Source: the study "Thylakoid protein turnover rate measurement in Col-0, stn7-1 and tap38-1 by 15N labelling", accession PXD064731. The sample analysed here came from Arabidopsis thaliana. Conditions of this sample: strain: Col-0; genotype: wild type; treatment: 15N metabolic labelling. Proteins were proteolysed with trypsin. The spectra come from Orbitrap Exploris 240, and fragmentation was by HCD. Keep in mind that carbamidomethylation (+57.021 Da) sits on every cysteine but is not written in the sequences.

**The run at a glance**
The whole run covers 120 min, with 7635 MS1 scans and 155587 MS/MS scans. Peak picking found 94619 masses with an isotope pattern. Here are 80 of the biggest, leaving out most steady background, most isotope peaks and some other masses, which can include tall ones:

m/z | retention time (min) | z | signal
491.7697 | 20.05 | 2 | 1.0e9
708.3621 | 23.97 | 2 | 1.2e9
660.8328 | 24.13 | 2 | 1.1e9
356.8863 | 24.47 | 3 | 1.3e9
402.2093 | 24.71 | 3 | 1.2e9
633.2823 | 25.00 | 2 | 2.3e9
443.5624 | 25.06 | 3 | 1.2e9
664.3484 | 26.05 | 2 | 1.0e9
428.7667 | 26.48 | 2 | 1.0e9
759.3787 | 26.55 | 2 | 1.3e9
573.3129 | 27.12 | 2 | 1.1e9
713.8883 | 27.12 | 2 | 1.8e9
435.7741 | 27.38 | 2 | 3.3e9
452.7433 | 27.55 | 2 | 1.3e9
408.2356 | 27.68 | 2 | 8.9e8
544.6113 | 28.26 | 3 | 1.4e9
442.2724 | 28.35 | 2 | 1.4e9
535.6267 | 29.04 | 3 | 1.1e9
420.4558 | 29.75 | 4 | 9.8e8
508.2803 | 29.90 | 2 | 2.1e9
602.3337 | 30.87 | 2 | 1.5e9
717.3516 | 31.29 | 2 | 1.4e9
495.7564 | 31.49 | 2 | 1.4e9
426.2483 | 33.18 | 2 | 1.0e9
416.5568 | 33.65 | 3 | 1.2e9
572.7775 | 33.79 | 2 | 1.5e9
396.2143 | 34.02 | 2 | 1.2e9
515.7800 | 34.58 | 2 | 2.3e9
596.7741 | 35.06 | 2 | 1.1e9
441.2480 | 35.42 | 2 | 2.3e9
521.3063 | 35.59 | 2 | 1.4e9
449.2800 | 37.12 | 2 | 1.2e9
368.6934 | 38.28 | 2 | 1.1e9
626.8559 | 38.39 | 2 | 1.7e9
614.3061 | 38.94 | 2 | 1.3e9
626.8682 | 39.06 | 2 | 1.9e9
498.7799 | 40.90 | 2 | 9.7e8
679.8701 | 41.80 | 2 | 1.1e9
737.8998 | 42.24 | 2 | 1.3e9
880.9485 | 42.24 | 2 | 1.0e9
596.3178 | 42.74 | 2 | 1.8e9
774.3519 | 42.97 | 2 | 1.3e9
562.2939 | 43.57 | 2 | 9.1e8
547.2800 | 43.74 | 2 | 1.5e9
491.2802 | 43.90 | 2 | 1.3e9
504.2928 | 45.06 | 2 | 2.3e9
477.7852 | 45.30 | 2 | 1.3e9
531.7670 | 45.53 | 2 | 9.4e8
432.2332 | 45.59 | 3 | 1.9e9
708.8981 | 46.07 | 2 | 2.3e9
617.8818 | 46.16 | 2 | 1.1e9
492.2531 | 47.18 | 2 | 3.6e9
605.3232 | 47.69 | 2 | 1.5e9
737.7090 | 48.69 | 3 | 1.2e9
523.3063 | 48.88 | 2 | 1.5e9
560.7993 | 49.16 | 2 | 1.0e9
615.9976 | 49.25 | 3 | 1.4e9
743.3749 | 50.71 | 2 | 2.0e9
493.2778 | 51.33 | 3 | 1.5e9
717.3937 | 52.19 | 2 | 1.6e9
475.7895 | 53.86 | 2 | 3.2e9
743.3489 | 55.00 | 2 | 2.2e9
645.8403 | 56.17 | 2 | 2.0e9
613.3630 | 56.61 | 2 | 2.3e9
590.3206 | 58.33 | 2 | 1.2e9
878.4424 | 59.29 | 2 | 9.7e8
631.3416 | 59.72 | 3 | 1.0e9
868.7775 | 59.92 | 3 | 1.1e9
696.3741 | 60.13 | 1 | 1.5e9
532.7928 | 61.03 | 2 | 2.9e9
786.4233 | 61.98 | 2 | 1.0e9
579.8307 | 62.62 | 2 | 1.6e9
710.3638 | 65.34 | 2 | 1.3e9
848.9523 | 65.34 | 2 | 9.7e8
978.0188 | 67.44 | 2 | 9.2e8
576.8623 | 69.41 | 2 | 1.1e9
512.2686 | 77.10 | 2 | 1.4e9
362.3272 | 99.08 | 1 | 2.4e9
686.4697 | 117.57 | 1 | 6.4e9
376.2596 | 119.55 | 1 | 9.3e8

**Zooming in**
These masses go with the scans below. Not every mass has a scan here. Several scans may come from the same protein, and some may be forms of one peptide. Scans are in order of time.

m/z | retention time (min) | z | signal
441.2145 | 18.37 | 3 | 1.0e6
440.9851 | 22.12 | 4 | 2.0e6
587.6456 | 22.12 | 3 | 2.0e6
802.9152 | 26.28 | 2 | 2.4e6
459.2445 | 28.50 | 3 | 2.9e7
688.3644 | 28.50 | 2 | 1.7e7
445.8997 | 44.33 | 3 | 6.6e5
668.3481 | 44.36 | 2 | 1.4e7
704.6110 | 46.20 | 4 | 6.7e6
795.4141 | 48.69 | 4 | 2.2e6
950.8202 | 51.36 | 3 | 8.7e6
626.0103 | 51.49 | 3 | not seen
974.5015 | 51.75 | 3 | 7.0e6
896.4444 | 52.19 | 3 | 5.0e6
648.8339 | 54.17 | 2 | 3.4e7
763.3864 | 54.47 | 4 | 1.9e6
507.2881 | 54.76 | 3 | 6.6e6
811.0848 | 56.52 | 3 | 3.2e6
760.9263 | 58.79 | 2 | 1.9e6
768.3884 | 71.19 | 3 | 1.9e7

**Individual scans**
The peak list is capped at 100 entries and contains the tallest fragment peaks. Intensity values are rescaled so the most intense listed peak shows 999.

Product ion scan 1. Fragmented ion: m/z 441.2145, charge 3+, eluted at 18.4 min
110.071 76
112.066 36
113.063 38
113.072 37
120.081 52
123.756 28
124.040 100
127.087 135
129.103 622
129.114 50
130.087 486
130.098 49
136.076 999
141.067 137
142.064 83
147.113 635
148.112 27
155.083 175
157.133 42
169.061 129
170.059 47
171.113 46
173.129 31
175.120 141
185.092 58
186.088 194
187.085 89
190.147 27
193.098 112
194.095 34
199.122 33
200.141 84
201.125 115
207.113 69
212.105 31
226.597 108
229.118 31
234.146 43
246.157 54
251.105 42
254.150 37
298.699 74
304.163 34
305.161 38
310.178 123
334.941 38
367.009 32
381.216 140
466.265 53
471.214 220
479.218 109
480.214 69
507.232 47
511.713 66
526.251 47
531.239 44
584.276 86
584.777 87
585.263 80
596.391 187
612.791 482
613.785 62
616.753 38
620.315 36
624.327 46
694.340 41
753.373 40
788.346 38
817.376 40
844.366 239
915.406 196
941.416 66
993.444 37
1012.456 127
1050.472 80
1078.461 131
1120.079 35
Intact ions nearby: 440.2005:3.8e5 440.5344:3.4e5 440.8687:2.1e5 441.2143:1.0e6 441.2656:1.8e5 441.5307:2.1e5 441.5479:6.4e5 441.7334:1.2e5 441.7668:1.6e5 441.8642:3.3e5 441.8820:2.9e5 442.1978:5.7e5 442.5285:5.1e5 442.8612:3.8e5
What each peak is: 147.11: y(1), 310.18: y(2), 381.22: y(3), 694.34: y(6), 584.28: y(10)(2+), 612.79: y(11)(2+), 155.08: b(2), 212.11: b(3), 941.42: b(9), 471.21: b(9)(2+), 1012.46: b(10), 129.10: y(1)-18, 130.09: y(1)-17, 479.22: y(4)-17, 194.10: b(3)-18, 127.09: a(2), 129.11: imm. R, 136.08: imm. Y, 584.78: y(10)(2+) iso1
Likeliest peptide: PGGMERPTDAYK, probability 99%
Source protein: Protein TIC 62, chloroplastic (TIC62, Q8H0U5)

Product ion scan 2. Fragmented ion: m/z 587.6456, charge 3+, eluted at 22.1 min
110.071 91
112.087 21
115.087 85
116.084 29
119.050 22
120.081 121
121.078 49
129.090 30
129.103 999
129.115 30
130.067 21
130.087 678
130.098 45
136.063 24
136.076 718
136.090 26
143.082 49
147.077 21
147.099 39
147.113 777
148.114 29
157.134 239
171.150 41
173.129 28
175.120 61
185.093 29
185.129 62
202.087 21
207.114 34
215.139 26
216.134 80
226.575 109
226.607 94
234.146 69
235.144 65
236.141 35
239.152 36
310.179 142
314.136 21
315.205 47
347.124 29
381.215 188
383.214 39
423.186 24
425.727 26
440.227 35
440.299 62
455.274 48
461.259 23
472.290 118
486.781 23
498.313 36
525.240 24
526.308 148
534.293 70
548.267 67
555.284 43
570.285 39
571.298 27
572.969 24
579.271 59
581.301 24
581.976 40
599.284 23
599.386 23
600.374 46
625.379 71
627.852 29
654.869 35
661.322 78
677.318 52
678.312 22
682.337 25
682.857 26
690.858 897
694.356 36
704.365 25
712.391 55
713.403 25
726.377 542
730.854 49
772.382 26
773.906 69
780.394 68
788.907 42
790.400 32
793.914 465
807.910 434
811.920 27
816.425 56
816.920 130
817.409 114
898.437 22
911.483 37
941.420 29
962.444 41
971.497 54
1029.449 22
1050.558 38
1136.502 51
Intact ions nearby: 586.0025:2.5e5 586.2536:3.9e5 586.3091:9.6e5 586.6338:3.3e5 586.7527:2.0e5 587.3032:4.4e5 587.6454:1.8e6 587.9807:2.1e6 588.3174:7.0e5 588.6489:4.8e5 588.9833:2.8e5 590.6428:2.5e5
Against scan 1, this peptide measures about 439.29 Da heavier. The peaks in common include that scan's y(1), y(2) and y(3). Moved by the same mass, divided by the ion's charge: that scan's b(9)(2+) to 690.86 (b(13)(2+) here).
What each peak is: 147.11: y(1), 310.18: y(2), 381.22: y(3), 425.73: y(7)(2+), 661.32: y(12)(2+), 788.91: y(14)(2+), 185.13: b(2), 440.30: b(4), 911.48: b(9), 534.29: b(10)(2+), 690.86: b(13)(2+), 726.38: b(14)(2+), 807.91: b(15)(2+), 129.10: y(1)-18, 130.09: y(1)-17, 147.08: y(2)-17(2+), 677.32: y(6)-17, 730.85: y(13)-17(2+), 780.39: y(14)-17(2+), 383.21: b(8)-17(2+), 1050.56: b(10)-17, 157.13: a(2), 581.98: prec-17(3+), 314.14: int PTD, 112.09: imm. R-17, 129.12: imm. R, 136.08: imm. Y
Likeliest peptide: AIVRPGGMERPTDAYK, probability 90%
Source protein: Protein TIC 62, chloroplastic (TIC62, Q8H0U5)

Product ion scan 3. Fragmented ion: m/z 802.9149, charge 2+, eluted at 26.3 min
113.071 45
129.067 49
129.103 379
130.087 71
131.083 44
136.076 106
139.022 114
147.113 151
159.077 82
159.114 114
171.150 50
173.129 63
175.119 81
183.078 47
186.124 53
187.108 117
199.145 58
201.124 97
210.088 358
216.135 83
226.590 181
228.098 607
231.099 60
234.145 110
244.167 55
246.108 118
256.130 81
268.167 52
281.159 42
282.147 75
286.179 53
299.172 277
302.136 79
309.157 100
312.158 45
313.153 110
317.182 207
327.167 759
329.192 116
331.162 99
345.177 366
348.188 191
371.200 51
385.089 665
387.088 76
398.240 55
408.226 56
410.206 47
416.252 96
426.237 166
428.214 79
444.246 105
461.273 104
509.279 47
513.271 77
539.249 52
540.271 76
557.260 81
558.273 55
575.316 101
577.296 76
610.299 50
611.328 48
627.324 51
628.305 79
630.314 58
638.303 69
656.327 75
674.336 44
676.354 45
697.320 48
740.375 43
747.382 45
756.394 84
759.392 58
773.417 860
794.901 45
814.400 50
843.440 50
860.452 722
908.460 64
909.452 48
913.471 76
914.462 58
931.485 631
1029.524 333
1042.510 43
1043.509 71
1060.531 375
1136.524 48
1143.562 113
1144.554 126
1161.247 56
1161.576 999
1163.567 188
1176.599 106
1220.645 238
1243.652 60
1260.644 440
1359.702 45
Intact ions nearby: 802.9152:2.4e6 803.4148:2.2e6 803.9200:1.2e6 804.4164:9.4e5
What each peak is: 147.11: y(1), 234.15: y(2), 348.19: y(3), 461.27: y(4), 575.32: y(5), 773.42: y(7), 860.45: y(8), 931.49: y(9), 1060.53: y(10), 1161.58: y(11), 1260.64: y(12), 1359.70: y(13), 159.08: b(2), 246.11: b(3), 345.18: b(4), 444.25: b(5), 674.34: b(7), 1144.55: b(12), 129.10: y(1)-18, 130.09: y(1)-17, 216.14: y(2)-18, 331.16: y(3)-17, 756.39: y(7)-17, 913.47: y(9)-18, 914.46: y(9)-17, 1042.51: y(10)-18, 1043.51: y(10)-17, 1143.56: y(11)-18, 228.10: b(3)-18, 327.17: b(4)-18, 426.24: b(5)-18, 656.33: b(7)-18, 814.40: b(9)-18, 131.08: a(2), 317.18: a(4), 416.25: a(5), 159.11: int SV-28, 171.15: int VV-28, 173.13: int VT-28, 187.11: int SV, 199.15: int VV, 201.12: int VT, 231.10: int TE, 256.13: int ASP, 302.14: int TEA, 313.15: int PTN
Likeliest peptide: ASSVVTEASPTNLNSK, probability 99%
Source protein: Protein TIC 62, chloroplastic (TIC62, Q8H0U5)

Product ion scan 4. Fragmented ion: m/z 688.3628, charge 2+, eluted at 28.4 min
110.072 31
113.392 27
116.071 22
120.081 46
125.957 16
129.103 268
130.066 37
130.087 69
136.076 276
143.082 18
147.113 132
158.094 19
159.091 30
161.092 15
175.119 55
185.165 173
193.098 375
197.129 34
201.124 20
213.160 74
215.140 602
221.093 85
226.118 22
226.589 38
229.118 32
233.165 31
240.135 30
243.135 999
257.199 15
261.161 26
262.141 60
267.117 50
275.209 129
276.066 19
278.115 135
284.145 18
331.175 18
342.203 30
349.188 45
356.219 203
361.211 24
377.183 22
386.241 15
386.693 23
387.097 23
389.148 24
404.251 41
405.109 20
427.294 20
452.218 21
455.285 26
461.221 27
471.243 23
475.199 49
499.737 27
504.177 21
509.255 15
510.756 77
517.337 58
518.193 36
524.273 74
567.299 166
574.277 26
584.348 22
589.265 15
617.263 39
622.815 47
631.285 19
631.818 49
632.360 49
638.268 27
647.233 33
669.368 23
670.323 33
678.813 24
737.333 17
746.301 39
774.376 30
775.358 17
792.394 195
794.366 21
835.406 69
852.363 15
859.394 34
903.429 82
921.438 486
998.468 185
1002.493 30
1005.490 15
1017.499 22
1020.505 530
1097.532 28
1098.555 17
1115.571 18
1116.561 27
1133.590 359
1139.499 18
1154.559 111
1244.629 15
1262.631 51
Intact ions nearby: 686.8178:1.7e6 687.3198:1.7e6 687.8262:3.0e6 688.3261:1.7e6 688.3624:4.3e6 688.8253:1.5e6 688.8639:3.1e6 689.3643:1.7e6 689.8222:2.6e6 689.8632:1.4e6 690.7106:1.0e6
What each peak is: 147.11: y(1), 275.21: y(2), 404.25: y(3), 517.34: y(4), 632.36: y(5), 792.39: y(6), 921.44: y(7), 461.22: y(7)(2+), 1020.51: y(8), 510.76: y(8)(2+), 1133.59: y(9), 567.30: y(9)(2+), 1262.63: y(10), 631.82: y(10)(2+), 243.14: b(2), 356.22: b(3), 455.29: b(4), 859.39: b(7), 129.10: y(1)-18, 130.09: y(1)-17, 257.20: y(2)-18, 386.24: y(3)-18, 774.38: y(6)-18, 903.43: y(7)-18, 452.22: y(7)-18(2+), 1002.49: y(8)-18, 1115.57: y(9)-18, 1116.56: y(9)-17, 1244.63: y(10)-18, 622.82: y(10)-18(2+), 215.14: a(2), 427.29: a(4), 185.17: int IV-28, 201.12: int VE-28, 213.16: int IV, 229.12: int VE, 276.07: int CD, 342.20: int EIV, 387.10: int ECD-18, 389.15: int VEC, 405.11: int ECD, 471.24: int EIVE, 504.18: int VECD, 518.19: int ECDL
Likeliest peptide: LEIVECDLEKK, probability 99%
Source protein: Protein TIC 62, chloroplastic (TIC62, Q8H0U5)

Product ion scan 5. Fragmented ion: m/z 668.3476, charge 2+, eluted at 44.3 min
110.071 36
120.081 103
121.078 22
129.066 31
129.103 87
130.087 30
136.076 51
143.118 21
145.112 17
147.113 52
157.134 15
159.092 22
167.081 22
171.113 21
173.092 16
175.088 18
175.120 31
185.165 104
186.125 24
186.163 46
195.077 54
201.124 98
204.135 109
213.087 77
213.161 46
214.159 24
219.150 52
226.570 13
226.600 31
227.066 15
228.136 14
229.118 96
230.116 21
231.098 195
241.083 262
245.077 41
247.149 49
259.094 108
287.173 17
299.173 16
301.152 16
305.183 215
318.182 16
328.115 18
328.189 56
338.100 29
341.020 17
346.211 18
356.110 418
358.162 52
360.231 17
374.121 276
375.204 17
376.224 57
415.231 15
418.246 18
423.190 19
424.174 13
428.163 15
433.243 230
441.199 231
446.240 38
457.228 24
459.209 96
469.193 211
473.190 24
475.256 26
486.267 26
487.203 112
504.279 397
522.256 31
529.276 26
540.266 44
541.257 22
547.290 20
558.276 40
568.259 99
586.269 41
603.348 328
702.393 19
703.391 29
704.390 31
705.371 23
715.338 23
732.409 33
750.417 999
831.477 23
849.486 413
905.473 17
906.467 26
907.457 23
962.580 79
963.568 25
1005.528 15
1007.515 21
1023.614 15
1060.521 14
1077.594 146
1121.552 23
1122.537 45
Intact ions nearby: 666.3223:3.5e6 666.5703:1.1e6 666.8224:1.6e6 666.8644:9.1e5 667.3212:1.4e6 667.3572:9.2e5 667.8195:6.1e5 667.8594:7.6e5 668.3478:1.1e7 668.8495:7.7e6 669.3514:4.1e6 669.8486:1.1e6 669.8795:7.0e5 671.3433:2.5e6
What each peak is: 147.11: y(1), 204.14: y(2), 305.18: y(3), 376.22: y(4), 433.24: y(5), 504.28: y(6), 603.35: y(7), 750.42: y(8), 849.49: y(9), 1077.59: y(11), 259.09: b(2), 374.12: b(3), 487.20: b(4), 586.27: b(5), 129.10: y(1)-18, 130.09: y(1)-17, 186.13: y(2)-18, 287.17: y(3)-18, 415.23: y(5)-18, 486.27: y(6)-18, 732.41: y(8)-18, 831.48: y(9)-18, 241.08: b(2)-18, 356.11: b(3)-18, 469.19: b(4)-18, 568.26: b(5)-18, 715.34: b(6)-18, 231.10: a(2), 459.21: a(4), 558.28: a(5), 129.07: int AG, 143.12: int VA-28, 171.11: int VA, 173.09: int AT, 185.17: int LV-28, 201.12: int DL-28, 213.16: int LV, 227.07: int ED-18, 228.14: int VAG, 229.12: int DL, 230.12: int GAT, 245.08: int ED, 299.17: int VAGA, 301.15: int AGAT, 318.18: int FVA, 328.19: int DLV, 346.21: int VFV, 358.16: int EDL, 360.23: int LVF, 375.20: int FVAG, 457.23: int EDLV, 475.26: int DLVF, 120.08: imm. F
Likeliest peptide: EEDLVFVAGATGK, probability 99%
Source protein: Protein TIC 62, chloroplastic (TIC62, Q8H0U5)

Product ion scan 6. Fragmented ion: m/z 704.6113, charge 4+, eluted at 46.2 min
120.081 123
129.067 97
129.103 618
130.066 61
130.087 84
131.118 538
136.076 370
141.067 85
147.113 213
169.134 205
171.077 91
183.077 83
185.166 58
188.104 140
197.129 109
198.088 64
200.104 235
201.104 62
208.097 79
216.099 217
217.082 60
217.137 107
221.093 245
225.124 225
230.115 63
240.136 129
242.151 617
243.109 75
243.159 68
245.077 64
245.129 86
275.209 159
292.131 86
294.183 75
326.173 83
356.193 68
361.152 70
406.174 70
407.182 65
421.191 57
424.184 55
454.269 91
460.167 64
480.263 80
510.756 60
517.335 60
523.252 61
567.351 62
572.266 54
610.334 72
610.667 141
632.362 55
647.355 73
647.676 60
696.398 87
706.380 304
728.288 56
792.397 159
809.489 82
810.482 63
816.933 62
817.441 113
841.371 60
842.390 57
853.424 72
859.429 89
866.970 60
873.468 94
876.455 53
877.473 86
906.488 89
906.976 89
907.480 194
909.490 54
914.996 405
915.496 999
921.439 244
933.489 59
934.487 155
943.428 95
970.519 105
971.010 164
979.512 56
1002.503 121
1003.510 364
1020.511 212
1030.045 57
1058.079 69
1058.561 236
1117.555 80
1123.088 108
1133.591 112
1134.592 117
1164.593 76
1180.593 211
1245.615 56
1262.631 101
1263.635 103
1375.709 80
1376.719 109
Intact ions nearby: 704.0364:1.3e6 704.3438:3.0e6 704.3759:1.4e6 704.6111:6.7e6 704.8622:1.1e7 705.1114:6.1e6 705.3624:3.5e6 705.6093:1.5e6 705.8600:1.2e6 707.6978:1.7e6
Relative to scan 4, this peptide measures about 1439.71 Da heavier. Shared peaks include that scan's y(4), y(5), y(6), y(7), y(8), y(8)(2+), y(9) and y(10).
What each peak is: 147.11: y(1), 275.21: y(2), 517.34: y(4), 632.36: y(5), 792.40: y(6), 921.44: y(7), 1020.51: y(8), 510.76: y(8)(2+), 1133.59: y(9), 1262.63: y(10), 1375.71: y(11), 816.93: y(13)(2+), 915.00: y(15)(2+), 610.33: y(15)(3+), 242.15: b(2), 356.19: b(3), 572.27: b(5), 129.10: y(1)-18, 130.09: y(1)-17, 1002.50: y(8)-18, 1245.62: y(10)-17, 906.49: y(15)-17(2+), 970.52: y(16)-17(2+), 225.12: b(2)-17, 841.37: b(8)-18, 1003.51: b(18)-18(2+), 326.17: int PVE, 454.27: int PVEK, 460.17: int NTDE, 567.35: int PVEKL, 696.40: int PVEKLE, 610.67: y(15)(3+) iso1, 817.44: y(13)(2+) iso1, 1134.59: y(9) iso1, 1263.64: y(10) iso1, 1376.72: y(11) iso1
Likeliest peptide: LQNTDEGTQPVEKLEIVECDLEKK, probability 99%
Source protein: Protein TIC 62, chloroplastic (TIC62, Q8H0U5)

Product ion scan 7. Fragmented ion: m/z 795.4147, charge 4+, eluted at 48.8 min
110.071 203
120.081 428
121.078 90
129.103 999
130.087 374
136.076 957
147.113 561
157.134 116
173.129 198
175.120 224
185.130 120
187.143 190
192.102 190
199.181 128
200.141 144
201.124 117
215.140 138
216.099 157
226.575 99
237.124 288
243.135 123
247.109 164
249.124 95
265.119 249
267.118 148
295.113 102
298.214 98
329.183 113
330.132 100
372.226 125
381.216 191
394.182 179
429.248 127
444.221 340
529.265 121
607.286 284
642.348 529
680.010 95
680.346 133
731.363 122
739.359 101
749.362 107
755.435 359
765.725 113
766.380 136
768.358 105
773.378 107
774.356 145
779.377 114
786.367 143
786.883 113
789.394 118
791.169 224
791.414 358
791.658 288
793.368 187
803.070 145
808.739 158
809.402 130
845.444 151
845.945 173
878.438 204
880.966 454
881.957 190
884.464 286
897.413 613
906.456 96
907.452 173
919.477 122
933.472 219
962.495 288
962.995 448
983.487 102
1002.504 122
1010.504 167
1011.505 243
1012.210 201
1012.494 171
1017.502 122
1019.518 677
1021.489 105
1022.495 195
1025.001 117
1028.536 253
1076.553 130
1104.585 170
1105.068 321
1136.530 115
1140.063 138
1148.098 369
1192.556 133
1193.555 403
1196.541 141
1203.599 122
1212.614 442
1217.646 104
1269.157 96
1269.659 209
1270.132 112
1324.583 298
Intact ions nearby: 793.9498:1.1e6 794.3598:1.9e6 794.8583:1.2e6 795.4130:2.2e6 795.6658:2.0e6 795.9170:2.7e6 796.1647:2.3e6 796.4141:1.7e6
What each peak is: 147.11: y(1), 381.22: y(3), 739.36: y(13)(2+), 845.44: y(15)(2+), 880.97: y(16)(2+), 962.50: y(17)(2+), 1019.52: y(18)(2+), 680.01: y(18)(3+), 1104.59: y(20)(2+), 1148.10: y(21)(2+), 765.73: y(21)(3+), 1212.61: y(22)(2+), 808.74: y(22)(3+), 1269.16: y(23)(2+), 1017.50: y(28)(3+), 200.14: b(2), 329.18: b(3), 529.27: b(5), 642.35: b(6), 755.44: b(7), 884.46: b(8), 1028.54: b(10), 933.47: b(26)(3+), 1011.51: b(28)(3+), 129.10: y(1)-18, 130.09: y(1)-17, 1203.60: y(22)-18(2+), 1010.50: b(10)-18, 791.17: prec-17(4+), 298.21: int ALI, 330.13: int AEE, 136.08: imm. Y, 680.35: y(18)(3+) iso1, 791.41: prec-17(4+) iso1, 845.95: y(15)(2+) iso1, 963.00: y(17)(2+) iso1, 1269.66: y(23)(2+) iso1
Likeliest peptide: KAEEALIESGLNYAIVRPGGMERPTDAYK, probability 99%
Source protein: Protein TIC 62, chloroplastic (TIC62, Q8H0U5)
Likely co-fragmented peptide: YTMGNDLWYGPDR (2+, m/z 794.35): 175.12: y(1), 265.12: b(2), 444.22: y(4), 607.29: y(5), 793.37: y(6), 906.46: y(7)

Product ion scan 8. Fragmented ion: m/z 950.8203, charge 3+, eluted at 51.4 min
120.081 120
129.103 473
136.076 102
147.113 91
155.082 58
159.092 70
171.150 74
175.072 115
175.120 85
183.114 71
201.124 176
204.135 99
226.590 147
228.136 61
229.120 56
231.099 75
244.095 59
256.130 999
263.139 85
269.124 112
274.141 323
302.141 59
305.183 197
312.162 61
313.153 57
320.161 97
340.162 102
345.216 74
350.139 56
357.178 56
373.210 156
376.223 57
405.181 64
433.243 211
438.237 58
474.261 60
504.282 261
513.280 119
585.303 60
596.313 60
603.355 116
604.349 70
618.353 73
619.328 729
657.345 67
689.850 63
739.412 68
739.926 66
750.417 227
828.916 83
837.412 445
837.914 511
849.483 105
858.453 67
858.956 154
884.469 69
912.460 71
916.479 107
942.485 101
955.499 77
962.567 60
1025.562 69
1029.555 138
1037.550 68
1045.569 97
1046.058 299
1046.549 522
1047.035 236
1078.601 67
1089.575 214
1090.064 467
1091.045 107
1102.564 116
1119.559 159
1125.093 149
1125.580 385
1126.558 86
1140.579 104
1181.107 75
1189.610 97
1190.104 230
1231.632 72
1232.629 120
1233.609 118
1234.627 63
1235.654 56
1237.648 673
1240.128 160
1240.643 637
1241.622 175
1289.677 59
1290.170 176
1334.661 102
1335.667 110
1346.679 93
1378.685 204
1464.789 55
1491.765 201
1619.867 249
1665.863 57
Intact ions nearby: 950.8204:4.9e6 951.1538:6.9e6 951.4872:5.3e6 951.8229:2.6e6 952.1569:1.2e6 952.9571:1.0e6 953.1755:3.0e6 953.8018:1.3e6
Against scan 5, the neutral mass is about 1514.76 Da heavier. Shared peaks include that scan's y(2), y(3), y(4), y(5), y(6), y(7), y(8) and y(9).
What each peak is: 147.11: y(1), 204.14: y(2), 305.18: y(3), 376.22: y(4), 433.24: y(5), 504.28: y(6), 603.36: y(7), 750.42: y(8), 849.48: y(9), 962.57: y(10), 1335.67: y(13), 175.07: b(2), 274.14: b(3), 373.21: b(4), 474.26: b(5), 129.10: y(1)-18, 1189.61: y(12)-17, 256.13: b(3)-18, 345.22: a(4), 228.14: int VAG, 313.15: int PTN, 357.18: int ASPT, 120.08: imm. F
Likeliest peptide: SSVVTEASPTNLNSKEEDLVFVAGATGK, probability 99%
Source protein: Protein TIC 62, chloroplastic (TIC62, Q8H0U5)

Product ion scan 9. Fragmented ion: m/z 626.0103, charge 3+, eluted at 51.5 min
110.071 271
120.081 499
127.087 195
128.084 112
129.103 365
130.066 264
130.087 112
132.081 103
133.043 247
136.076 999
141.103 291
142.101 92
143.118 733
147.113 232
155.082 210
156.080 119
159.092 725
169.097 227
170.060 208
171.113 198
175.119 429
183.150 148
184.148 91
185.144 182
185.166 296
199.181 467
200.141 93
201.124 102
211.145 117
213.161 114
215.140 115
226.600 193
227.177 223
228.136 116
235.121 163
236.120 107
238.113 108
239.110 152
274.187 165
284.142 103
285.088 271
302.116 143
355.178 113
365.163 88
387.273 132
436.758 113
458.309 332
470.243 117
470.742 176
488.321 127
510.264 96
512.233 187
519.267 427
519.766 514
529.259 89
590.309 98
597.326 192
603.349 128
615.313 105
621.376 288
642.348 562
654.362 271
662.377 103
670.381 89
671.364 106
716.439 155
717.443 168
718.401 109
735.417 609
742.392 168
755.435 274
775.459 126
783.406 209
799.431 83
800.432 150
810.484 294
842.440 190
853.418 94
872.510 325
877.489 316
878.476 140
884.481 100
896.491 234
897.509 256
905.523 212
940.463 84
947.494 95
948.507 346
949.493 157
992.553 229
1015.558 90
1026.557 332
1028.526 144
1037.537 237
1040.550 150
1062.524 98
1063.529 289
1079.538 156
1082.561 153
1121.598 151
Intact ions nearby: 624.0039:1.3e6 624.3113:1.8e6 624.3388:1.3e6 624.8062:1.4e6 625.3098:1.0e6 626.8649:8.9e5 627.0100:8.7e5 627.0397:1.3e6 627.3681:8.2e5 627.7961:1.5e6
Compared with scan 7, this peptide measures about 1302.62 Da lighter. The peaks in common include scan 7's b(2), b(5), b(6), b(7), b(8) and b(10).
What each peak is: 175.12: y(1), 274.19: y(2), 387.27: y(3), 458.31: y(4), 621.38: y(5), 735.42: y(6), 905.52: y(8), 992.55: y(9), 1121.60: y(10), 200.14: b(2), 529.26: b(5), 642.35: b(6), 755.44: b(7), 884.48: b(8), 1028.53: b(10), 718.40: y(6)-17, 512.23: b(5)-17, 842.44: b(16)-18(2+), 136.08: imm. Y
Likeliest peptide: KAEEALIESGLNYAIVR, probability 99%
Source protein: Protein TIC 62, chloroplastic (TIC62, Q8H0U5)

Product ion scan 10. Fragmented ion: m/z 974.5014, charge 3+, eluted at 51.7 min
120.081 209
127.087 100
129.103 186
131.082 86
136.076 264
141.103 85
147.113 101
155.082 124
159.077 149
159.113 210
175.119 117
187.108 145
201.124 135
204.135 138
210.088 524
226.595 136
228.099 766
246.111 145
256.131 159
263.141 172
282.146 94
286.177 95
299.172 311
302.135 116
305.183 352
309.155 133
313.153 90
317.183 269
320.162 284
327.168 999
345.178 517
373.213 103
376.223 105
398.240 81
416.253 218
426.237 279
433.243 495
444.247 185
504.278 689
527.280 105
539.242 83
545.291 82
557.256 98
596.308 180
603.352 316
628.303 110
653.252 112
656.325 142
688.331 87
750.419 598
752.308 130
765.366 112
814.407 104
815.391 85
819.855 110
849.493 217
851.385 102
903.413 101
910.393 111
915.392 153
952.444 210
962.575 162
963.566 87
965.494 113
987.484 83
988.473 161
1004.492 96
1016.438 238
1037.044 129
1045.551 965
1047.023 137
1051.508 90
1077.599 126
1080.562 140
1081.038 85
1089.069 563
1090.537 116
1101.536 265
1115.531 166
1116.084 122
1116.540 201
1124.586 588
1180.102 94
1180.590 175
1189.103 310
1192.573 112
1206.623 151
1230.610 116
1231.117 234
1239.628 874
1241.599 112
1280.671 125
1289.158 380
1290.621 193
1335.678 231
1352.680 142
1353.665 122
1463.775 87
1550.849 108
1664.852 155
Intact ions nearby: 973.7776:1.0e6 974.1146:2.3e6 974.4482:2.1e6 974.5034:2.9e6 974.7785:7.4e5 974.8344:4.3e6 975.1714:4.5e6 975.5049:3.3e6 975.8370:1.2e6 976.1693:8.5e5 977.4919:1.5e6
Compared with scan 8, this peptide measures about 71.04 Da heavier. Shared peaks include scan 8's y(4), y(5), y(6), y(7), y(8), y(9), y(10) and y(13). Moved by the same mass: scan 8's b(2) to 246.11 (b(3) here), b(3) to 345.18 (b(4) here), b(4) to 444.25 (b(5) here), b(5) to 545.29 (b(6) here).
What each peak is: 147.11: y(1), 204.14: y(2), 305.18: y(3), 376.22: y(4), 433.24: y(5), 504.28: y(6), 603.35: y(7), 750.42: y(8), 849.49: y(9), 962.58: y(10), 1077.60: y(11), 1206.62: y(12), 1335.68: y(13), 1463.78: y(14), 1664.85: y(16), 1045.55: y(20)(2+), 1089.07: y(21)(2+), 1124.59: y(22)(2+), 1189.10: y(23)(2+), 1239.63: y(24)(2+), 1289.16: y(25)(2+), 159.08: b(2), 246.11: b(3), 345.18: b(4), 444.25: b(5), 545.29: b(6), 129.10: y(1)-18, 187.11: y(2)-17, 1037.04: y(20)-17(2+), 1080.56: y(21)-17(2+), 1116.08: y(22)-17(2+), 1180.10: y(23)-18(2+), 1180.59: y(23)-17(2+), 1230.61: y(24)-18(2+), 1231.12: y(24)-17(2+), 228.10: b(3)-18, 327.17: b(4)-18, 426.24: b(5)-18, 527.28: b(6)-18, 656.33: b(7)-18, 814.41: b(9)-18, 1353.67: b(14)-18, 131.08: a(2), 317.18: a(4), 416.25: a(5), 201.12: int VT, 256.13: int ASP, 286.18: int SVV, 299.17: int VAGA, 302.14: int TEA, 313.15: int PTN, 120.08: imm. F
Likeliest peptide: ASSVVTEASPTNLNSKEEDLVFVAGATGK, probability 99%
Source protein: Protein TIC 62, chloroplastic (TIC62, Q8H0U5)

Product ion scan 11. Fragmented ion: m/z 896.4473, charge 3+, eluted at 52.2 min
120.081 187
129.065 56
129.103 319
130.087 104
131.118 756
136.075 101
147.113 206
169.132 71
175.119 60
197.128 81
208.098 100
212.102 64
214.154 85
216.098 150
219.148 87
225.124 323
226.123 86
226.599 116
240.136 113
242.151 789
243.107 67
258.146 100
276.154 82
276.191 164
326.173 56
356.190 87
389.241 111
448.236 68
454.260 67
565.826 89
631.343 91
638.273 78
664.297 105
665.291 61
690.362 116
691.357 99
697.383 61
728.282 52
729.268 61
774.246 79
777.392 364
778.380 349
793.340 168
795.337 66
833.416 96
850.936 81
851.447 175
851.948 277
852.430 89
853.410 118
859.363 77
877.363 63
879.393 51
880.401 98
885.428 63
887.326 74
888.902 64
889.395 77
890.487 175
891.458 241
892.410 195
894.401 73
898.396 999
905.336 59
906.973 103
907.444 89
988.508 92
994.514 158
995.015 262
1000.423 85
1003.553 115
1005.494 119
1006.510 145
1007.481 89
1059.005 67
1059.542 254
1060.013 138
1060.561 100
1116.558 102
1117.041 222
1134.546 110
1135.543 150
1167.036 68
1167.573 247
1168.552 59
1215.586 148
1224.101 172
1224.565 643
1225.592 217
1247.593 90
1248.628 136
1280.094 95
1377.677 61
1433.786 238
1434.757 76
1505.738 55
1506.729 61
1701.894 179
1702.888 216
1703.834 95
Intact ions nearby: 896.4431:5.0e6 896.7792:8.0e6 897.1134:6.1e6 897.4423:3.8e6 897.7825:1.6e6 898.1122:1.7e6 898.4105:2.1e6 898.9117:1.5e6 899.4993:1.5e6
Relative to scan 6, this peptide measures about 128.10 Da lighter. Recurring here: scan 6's b(2), b(3) and y(1). Moved by the same mass: scan 6's y(4) to 389.24 (y(3) here), y(6) to 664.30 (y(5) here), y(7) to 793.34 (y(6) here), y(8) to 892.41 (y(7) here), y(9) to 1005.49 (y(8) here).
What each peak is: 147.11: y(1), 276.15: y(2), 389.24: y(3), 664.30: y(5), 793.34: y(6), 892.41: y(7), 1005.49: y(8), 1134.55: y(9), 850.94: y(14)(2+), 242.15: b(2), 356.19: b(3), 859.36: b(8), 777.39: b(14)(2+), 129.10: y(1)-18, 130.09: y(1)-17, 258.15: y(2)-18, 225.12: b(2)-17, 833.42: b(15)-17(2+), 214.15: a(2), 326.17: int PVE, 1135.54: y(9) iso1
Likeliest peptide: LQNTDEGTQPVEKLEIVECDLEK, probability 99%
Source protein: Protein TIC 62, chloroplastic (TIC62, Q8H0U5)

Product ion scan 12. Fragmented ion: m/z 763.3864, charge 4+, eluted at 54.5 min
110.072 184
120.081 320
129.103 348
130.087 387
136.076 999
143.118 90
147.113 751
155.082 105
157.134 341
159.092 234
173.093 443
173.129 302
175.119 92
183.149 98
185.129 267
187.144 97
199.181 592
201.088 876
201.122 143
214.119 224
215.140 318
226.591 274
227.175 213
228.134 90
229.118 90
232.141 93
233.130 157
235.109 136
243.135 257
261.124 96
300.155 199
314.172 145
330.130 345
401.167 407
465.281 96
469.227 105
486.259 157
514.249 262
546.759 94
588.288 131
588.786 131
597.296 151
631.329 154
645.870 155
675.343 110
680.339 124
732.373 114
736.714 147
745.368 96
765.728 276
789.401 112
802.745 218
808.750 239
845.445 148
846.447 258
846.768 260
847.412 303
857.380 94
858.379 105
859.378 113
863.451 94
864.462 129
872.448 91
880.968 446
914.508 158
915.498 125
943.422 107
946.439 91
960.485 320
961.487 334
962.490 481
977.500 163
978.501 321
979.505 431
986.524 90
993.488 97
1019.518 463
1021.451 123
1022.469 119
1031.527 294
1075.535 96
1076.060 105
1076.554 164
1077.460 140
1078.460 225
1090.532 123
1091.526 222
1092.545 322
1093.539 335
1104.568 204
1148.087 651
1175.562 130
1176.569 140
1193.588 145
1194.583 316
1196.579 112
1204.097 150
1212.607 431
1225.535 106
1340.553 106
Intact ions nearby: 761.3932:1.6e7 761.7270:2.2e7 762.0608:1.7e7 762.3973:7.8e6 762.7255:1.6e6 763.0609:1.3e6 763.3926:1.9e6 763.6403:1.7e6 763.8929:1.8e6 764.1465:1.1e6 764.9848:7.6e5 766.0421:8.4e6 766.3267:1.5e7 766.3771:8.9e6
Compared with scan 7, the neutral mass is about 128.11 Da lighter. Recurring here: that scan's y(16)(2+), y(17)(2+), y(18)(2+), y(20)(2+), y(21)(2+), y(21)(3+), y(22)(2+) and y(22)(3+).
What each peak is: 147.11: y(1), 597.30: y(5), 845.45: y(15)(2+), 880.97: y(16)(2+), 962.49: y(17)(2+), 1019.52: y(18)(2+), 1076.06: y(19)(2+), 1104.57: y(20)(2+), 736.71: y(20)(3+), 1148.09: y(21)(2+), 765.73: y(21)(3+), 1212.61: y(22)(2+), 808.75: y(22)(3+), 846.45: y(23)(3+), 201.09: b(2), 330.13: b(3), 401.17: b(4), 514.25: b(5), 129.10: y(1)-18, 130.09: y(1)-17, 961.49: y(8)-18, 546.76: y(9)-18(2+), 872.45: y(16)-17(2+), 1204.10: y(22)-17(2+), 1092.55: b(21)-17(2+), 173.09: a(2), 486.26: a(5), 155.08: int PG, 157.13: int AL-28, 185.13: int AL, 199.18: int LI-28, 215.14: int IE-28, 227.18: int LI, 228.13: int LN, 235.11: int YA, 243.14: int IE, 314.17: int EAL, 136.08: imm. Y, 1076.55: y(19)(2+) iso1
Likeliest peptide: AEEALIESGLNYAIVRPGGMERPTDAYK, probability 99%
Source protein: Protein TIC 62, chloroplastic (TIC62, Q8H0U5)

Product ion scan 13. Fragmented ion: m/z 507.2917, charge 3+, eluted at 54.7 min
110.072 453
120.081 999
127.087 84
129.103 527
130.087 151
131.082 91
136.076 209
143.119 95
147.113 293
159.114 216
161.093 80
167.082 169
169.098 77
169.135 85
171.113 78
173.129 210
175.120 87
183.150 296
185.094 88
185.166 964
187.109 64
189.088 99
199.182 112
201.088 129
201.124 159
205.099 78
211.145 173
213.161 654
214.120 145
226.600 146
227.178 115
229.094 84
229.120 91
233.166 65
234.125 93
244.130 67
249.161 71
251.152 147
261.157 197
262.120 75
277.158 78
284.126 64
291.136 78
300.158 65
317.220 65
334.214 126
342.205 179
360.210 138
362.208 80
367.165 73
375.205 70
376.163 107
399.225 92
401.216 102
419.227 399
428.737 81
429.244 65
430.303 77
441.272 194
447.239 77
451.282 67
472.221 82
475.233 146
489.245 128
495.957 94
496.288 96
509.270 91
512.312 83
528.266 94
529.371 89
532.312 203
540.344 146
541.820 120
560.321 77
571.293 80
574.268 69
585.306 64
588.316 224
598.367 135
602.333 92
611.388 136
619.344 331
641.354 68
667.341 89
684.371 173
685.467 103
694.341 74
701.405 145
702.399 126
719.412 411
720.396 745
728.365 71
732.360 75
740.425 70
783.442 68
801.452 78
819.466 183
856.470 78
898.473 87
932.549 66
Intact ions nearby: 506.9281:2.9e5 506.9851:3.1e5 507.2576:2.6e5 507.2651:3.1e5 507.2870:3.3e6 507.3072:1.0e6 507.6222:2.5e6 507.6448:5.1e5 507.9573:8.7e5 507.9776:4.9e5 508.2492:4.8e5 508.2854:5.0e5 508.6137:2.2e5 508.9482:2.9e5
What each peak is: 147.11: y(1), 261.16: y(2), 131.08: y(2)(2+), 362.21: y(3), 419.23: y(4), 532.31: y(5), 619.34: y(6), 720.40: y(7), 819.47: y(8), 932.55: y(9), 214.12: b(2), 475.23: b(4), 588.32: b(5), 701.41: b(6), 129.10: y(1)-18, 130.09: y(1)-17, 244.13: y(2)-17, 401.22: y(4)-18, 801.45: y(8)-18, 571.29: b(5)-17, 684.37: b(6)-17, 783.44: b(7)-17, 447.24: a(4), 560.32: a(5), 375.21: int NFI, 376.16: int NNF, 120.08: imm. F
Likeliest peptide: VNNFILVTSLGTNK, probability 99%
Source protein: Protein TIC 62, chloroplastic (TIC62, Q8H0U5)

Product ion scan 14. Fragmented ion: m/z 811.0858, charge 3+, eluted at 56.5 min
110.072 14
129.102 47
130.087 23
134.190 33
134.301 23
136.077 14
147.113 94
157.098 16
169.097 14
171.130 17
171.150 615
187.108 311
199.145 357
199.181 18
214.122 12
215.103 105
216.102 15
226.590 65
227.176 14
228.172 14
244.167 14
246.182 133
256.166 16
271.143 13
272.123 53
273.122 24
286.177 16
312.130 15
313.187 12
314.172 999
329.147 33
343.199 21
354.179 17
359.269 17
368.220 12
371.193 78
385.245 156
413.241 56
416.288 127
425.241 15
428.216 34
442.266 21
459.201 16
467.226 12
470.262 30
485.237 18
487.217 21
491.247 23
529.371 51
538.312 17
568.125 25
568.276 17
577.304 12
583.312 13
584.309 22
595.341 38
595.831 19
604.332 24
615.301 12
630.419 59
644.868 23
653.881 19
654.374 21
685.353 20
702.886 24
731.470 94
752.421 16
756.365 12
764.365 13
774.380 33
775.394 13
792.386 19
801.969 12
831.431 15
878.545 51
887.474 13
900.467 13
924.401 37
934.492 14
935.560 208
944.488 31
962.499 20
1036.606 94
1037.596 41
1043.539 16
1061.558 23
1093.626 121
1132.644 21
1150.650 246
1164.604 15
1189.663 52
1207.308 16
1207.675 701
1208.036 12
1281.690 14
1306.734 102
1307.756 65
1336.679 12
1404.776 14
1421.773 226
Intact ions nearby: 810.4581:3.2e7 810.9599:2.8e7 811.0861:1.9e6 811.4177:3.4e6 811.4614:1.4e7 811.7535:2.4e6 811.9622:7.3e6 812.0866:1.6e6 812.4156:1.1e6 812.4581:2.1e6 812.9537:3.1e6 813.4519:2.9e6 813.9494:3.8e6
What each peak is: 147.11: y(1), 491.25: y(5), 604.33: y(6), 764.37: y(7), 924.40: y(8), 1336.68: y(12), 1281.69: b(13), 129.10: y(1)-18, 130.09: y(1)-17, 1164.60: b(12)-18, 962.50: b(18)-17(2+)
Likeliest peptide: KDSIQPALGNASVIICCIGASEK, probability 90%
Source protein: Protein TIC 62, chloroplastic (TIC62, Q8H0U5)
Likely co-fragmented peptide: VVDVGGGTGFTTLGIVK (2+, m/z 810.46): 199.15: b(2), 246.18: y(2), 314.17: b(3), 359.27: y(3), 413.24: b(4), 416.29: y(4), 470.26: b(5), 529.37: y(5), 584.31: b(7), 630.42: y(6), 685.35: b(8), 731.47: y(7), 878.55: y(8), 935.56: y(9), 1036.61: y(10), 1093.63: y(11), 1150.65: y(12), 1207.68: y(13), 1421.77: y(15)

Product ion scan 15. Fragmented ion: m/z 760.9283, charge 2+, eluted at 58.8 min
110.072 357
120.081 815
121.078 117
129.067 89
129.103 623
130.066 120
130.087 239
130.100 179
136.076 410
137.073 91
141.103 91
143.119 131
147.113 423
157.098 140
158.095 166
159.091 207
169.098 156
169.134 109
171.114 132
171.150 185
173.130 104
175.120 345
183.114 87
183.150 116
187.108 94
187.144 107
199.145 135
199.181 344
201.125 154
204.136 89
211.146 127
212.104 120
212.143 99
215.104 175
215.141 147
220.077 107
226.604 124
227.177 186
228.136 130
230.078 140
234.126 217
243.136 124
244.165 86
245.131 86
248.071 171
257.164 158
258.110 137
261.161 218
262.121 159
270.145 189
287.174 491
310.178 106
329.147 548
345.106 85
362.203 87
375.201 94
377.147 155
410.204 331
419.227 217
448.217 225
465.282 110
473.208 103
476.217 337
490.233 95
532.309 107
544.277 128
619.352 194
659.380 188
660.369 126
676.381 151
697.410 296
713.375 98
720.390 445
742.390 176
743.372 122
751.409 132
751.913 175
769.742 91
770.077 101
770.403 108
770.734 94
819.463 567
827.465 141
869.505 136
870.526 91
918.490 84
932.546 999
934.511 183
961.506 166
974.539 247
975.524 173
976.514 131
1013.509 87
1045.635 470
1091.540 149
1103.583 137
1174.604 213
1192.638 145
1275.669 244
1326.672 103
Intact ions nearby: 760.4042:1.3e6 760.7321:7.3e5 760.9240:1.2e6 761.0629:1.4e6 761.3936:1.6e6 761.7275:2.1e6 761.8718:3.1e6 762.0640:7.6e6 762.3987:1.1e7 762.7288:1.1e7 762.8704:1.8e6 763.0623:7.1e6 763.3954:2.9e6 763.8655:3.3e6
Compared with scan 13, this peptide measures about 0.99 Da heavier. Recurring here: scan 13's y(2), y(3), y(4), y(5), y(6), y(7), y(8) and y(9). Moved by the same mass: that scan's b(2) to 215.10, b(4) to 476.22.
What each peak is: 147.11: y(1), 261.16: y(2), 362.20: y(3), 419.23: y(4), 532.31: y(5), 619.35: y(6), 720.39: y(7), 819.46: y(8), 932.55: y(9), 1045.64: y(10), 215.10: b(2), 329.15: b(3), 476.22: b(4), 129.10: y(1)-18, 130.09: y(1)-17, 187.11: a(2), 751.91: prec-18(2+), 377.15: int N[+0.9840]NF, 490.23: int N[+0.9840]NFI, 120.08: imm. F
Likeliest peptide: VN[+0.9840]NFILVTSLGTNK, probability 98%
Source protein: Protein TIC 62, chloroplastic (TIC62, Q8H0U5)

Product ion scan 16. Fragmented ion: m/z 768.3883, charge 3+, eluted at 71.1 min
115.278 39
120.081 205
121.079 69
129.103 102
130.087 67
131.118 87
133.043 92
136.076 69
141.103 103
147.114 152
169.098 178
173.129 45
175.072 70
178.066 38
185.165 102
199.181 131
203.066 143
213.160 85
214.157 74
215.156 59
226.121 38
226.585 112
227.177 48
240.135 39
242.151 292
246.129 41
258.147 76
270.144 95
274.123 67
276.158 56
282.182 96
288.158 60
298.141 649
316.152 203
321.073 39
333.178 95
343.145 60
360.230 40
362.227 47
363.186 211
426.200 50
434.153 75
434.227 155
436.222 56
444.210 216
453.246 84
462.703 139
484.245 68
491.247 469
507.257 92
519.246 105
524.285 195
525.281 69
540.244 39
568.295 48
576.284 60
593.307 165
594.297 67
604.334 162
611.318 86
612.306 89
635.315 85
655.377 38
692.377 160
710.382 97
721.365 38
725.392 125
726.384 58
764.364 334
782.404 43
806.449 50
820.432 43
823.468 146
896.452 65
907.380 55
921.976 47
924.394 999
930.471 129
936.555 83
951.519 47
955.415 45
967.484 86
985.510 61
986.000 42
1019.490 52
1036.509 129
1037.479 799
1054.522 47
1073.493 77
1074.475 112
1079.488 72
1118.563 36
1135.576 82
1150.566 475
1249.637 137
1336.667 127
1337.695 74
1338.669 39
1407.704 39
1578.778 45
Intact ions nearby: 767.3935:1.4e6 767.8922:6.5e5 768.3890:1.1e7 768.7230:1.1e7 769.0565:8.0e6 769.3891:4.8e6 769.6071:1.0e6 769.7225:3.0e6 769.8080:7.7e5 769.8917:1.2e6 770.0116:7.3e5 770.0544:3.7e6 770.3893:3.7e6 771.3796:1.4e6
Relative to scan 14, the neutral mass is about 128.09 Da lighter. Recurring here: scan 14's y(1), y(5), y(6), y(7), y(8) and y(12).
What each peak is: 147.11: y(1), 276.16: y(2), 363.19: y(3), 434.23: y(4), 491.25: y(5), 246.13: y(5)(2+), 604.33: y(6), 764.36: y(7), 924.39: y(8), 462.70: y(8)(2+), 1037.48: y(9), 519.25: y(9)(2+), 1150.57: y(10), 1249.64: y(11), 1336.67: y(12), 1407.70: y(13), 1578.78: y(15), 930.47: y(18)(2+), 203.07: b(2), 316.15: b(3), 444.21: b(4), 612.31: b(6), 725.39: b(7), 782.40: b(8), 896.45: b(9), 967.48: b(10), 1054.52: b(11), 129.10: y(1)-18, 130.09: y(1)-17, 258.15: y(2)-18, 907.38: y(8)-17, 921.98: y(18)-17(2+), 985.51: y(19)-18(2+), 986.00: y(19)-17(2+), 298.14: b(3)-18, 426.20: b(4)-18, 594.30: b(6)-18, 1036.51: b(11)-18, 1135.58: b(12)-18, 175.07: a(2), 288.16: a(3), 141.10: int PA-28, 169.10: int PA, 185.17: int VI-28, 199.18: int II-28, 213.16: int VI, 214.16: int IQ-28, 226.12: int QP, 227.18: int II, 242.15: int IQ, 274.12: int IC, 282.18: int PAL, 321.07: int CC, 434.15: int ICC, 453.25: int PALGN, 524.29: int PALGNA, 133.04: imm. C(cam)
Likeliest peptide: DSIQPALGNASVIICCIGASEK, probability 99%
Source protein: Protein TIC 62, chloroplastic (TIC62, Q8H0U5)

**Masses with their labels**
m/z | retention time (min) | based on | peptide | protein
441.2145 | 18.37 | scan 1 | PGGMERPTDAYK | TIC62
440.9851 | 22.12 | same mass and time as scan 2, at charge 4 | AIVRPGGMERPTDAYK | TIC62
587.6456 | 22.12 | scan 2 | AIVRPGGMERPTDAYK | TIC62
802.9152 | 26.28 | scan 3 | ASSVVTEASPTNLNSK | TIC62
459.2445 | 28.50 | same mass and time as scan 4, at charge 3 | LEIVECDLEKK | TIC62
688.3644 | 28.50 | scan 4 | LEIVECDLEKK | TIC62
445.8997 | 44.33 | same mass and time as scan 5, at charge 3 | EEDLVFVAGATGK | TIC62
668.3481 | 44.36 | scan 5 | EEDLVFVAGATGK | TIC62
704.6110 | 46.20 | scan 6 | LQNTDEGTQPVEKLEIVECDLEKK | TIC62
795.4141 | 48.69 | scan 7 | KAEEALIESGLNYAIVRPGGMERPTDAYK | TIC62
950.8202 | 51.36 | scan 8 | SSVVTEASPTNLNSKEEDLVFVAGATGK | TIC62
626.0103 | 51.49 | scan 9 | KAEEALIESGLNYAIVR | TIC62
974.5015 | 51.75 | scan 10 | ASSVVTEASPTNLNSKEEDLVFVAGATGK | TIC62
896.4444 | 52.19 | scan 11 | LQNTDEGTQPVEKLEIVECDLEK | TIC62
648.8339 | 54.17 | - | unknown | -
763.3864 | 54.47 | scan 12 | AEEALIESGLNYAIVRPGGMERPTDAYK | TIC62
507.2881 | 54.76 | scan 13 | VNNFILVTSLGTNK | TIC62
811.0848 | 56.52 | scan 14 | KDSIQPALGNASVIICCIGASEK | TIC62
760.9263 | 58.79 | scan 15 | VN[+0.9840]NFILVTSLGTNK | TIC62
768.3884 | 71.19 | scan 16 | DSIQPALGNASVIICCIGASEK | TIC62

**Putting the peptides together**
- Scans 1, 2, 3, 4, 5, 6, 7, 8, 9, 10, 11, 12, 13, 14, 15 and 16: 15 peptides of Protein TIC 62, chloroplastic (TIC62, Q8H0U5). These scans cover residues 64-92, 130-175, 203-216 and 236-264 of its 641 residues.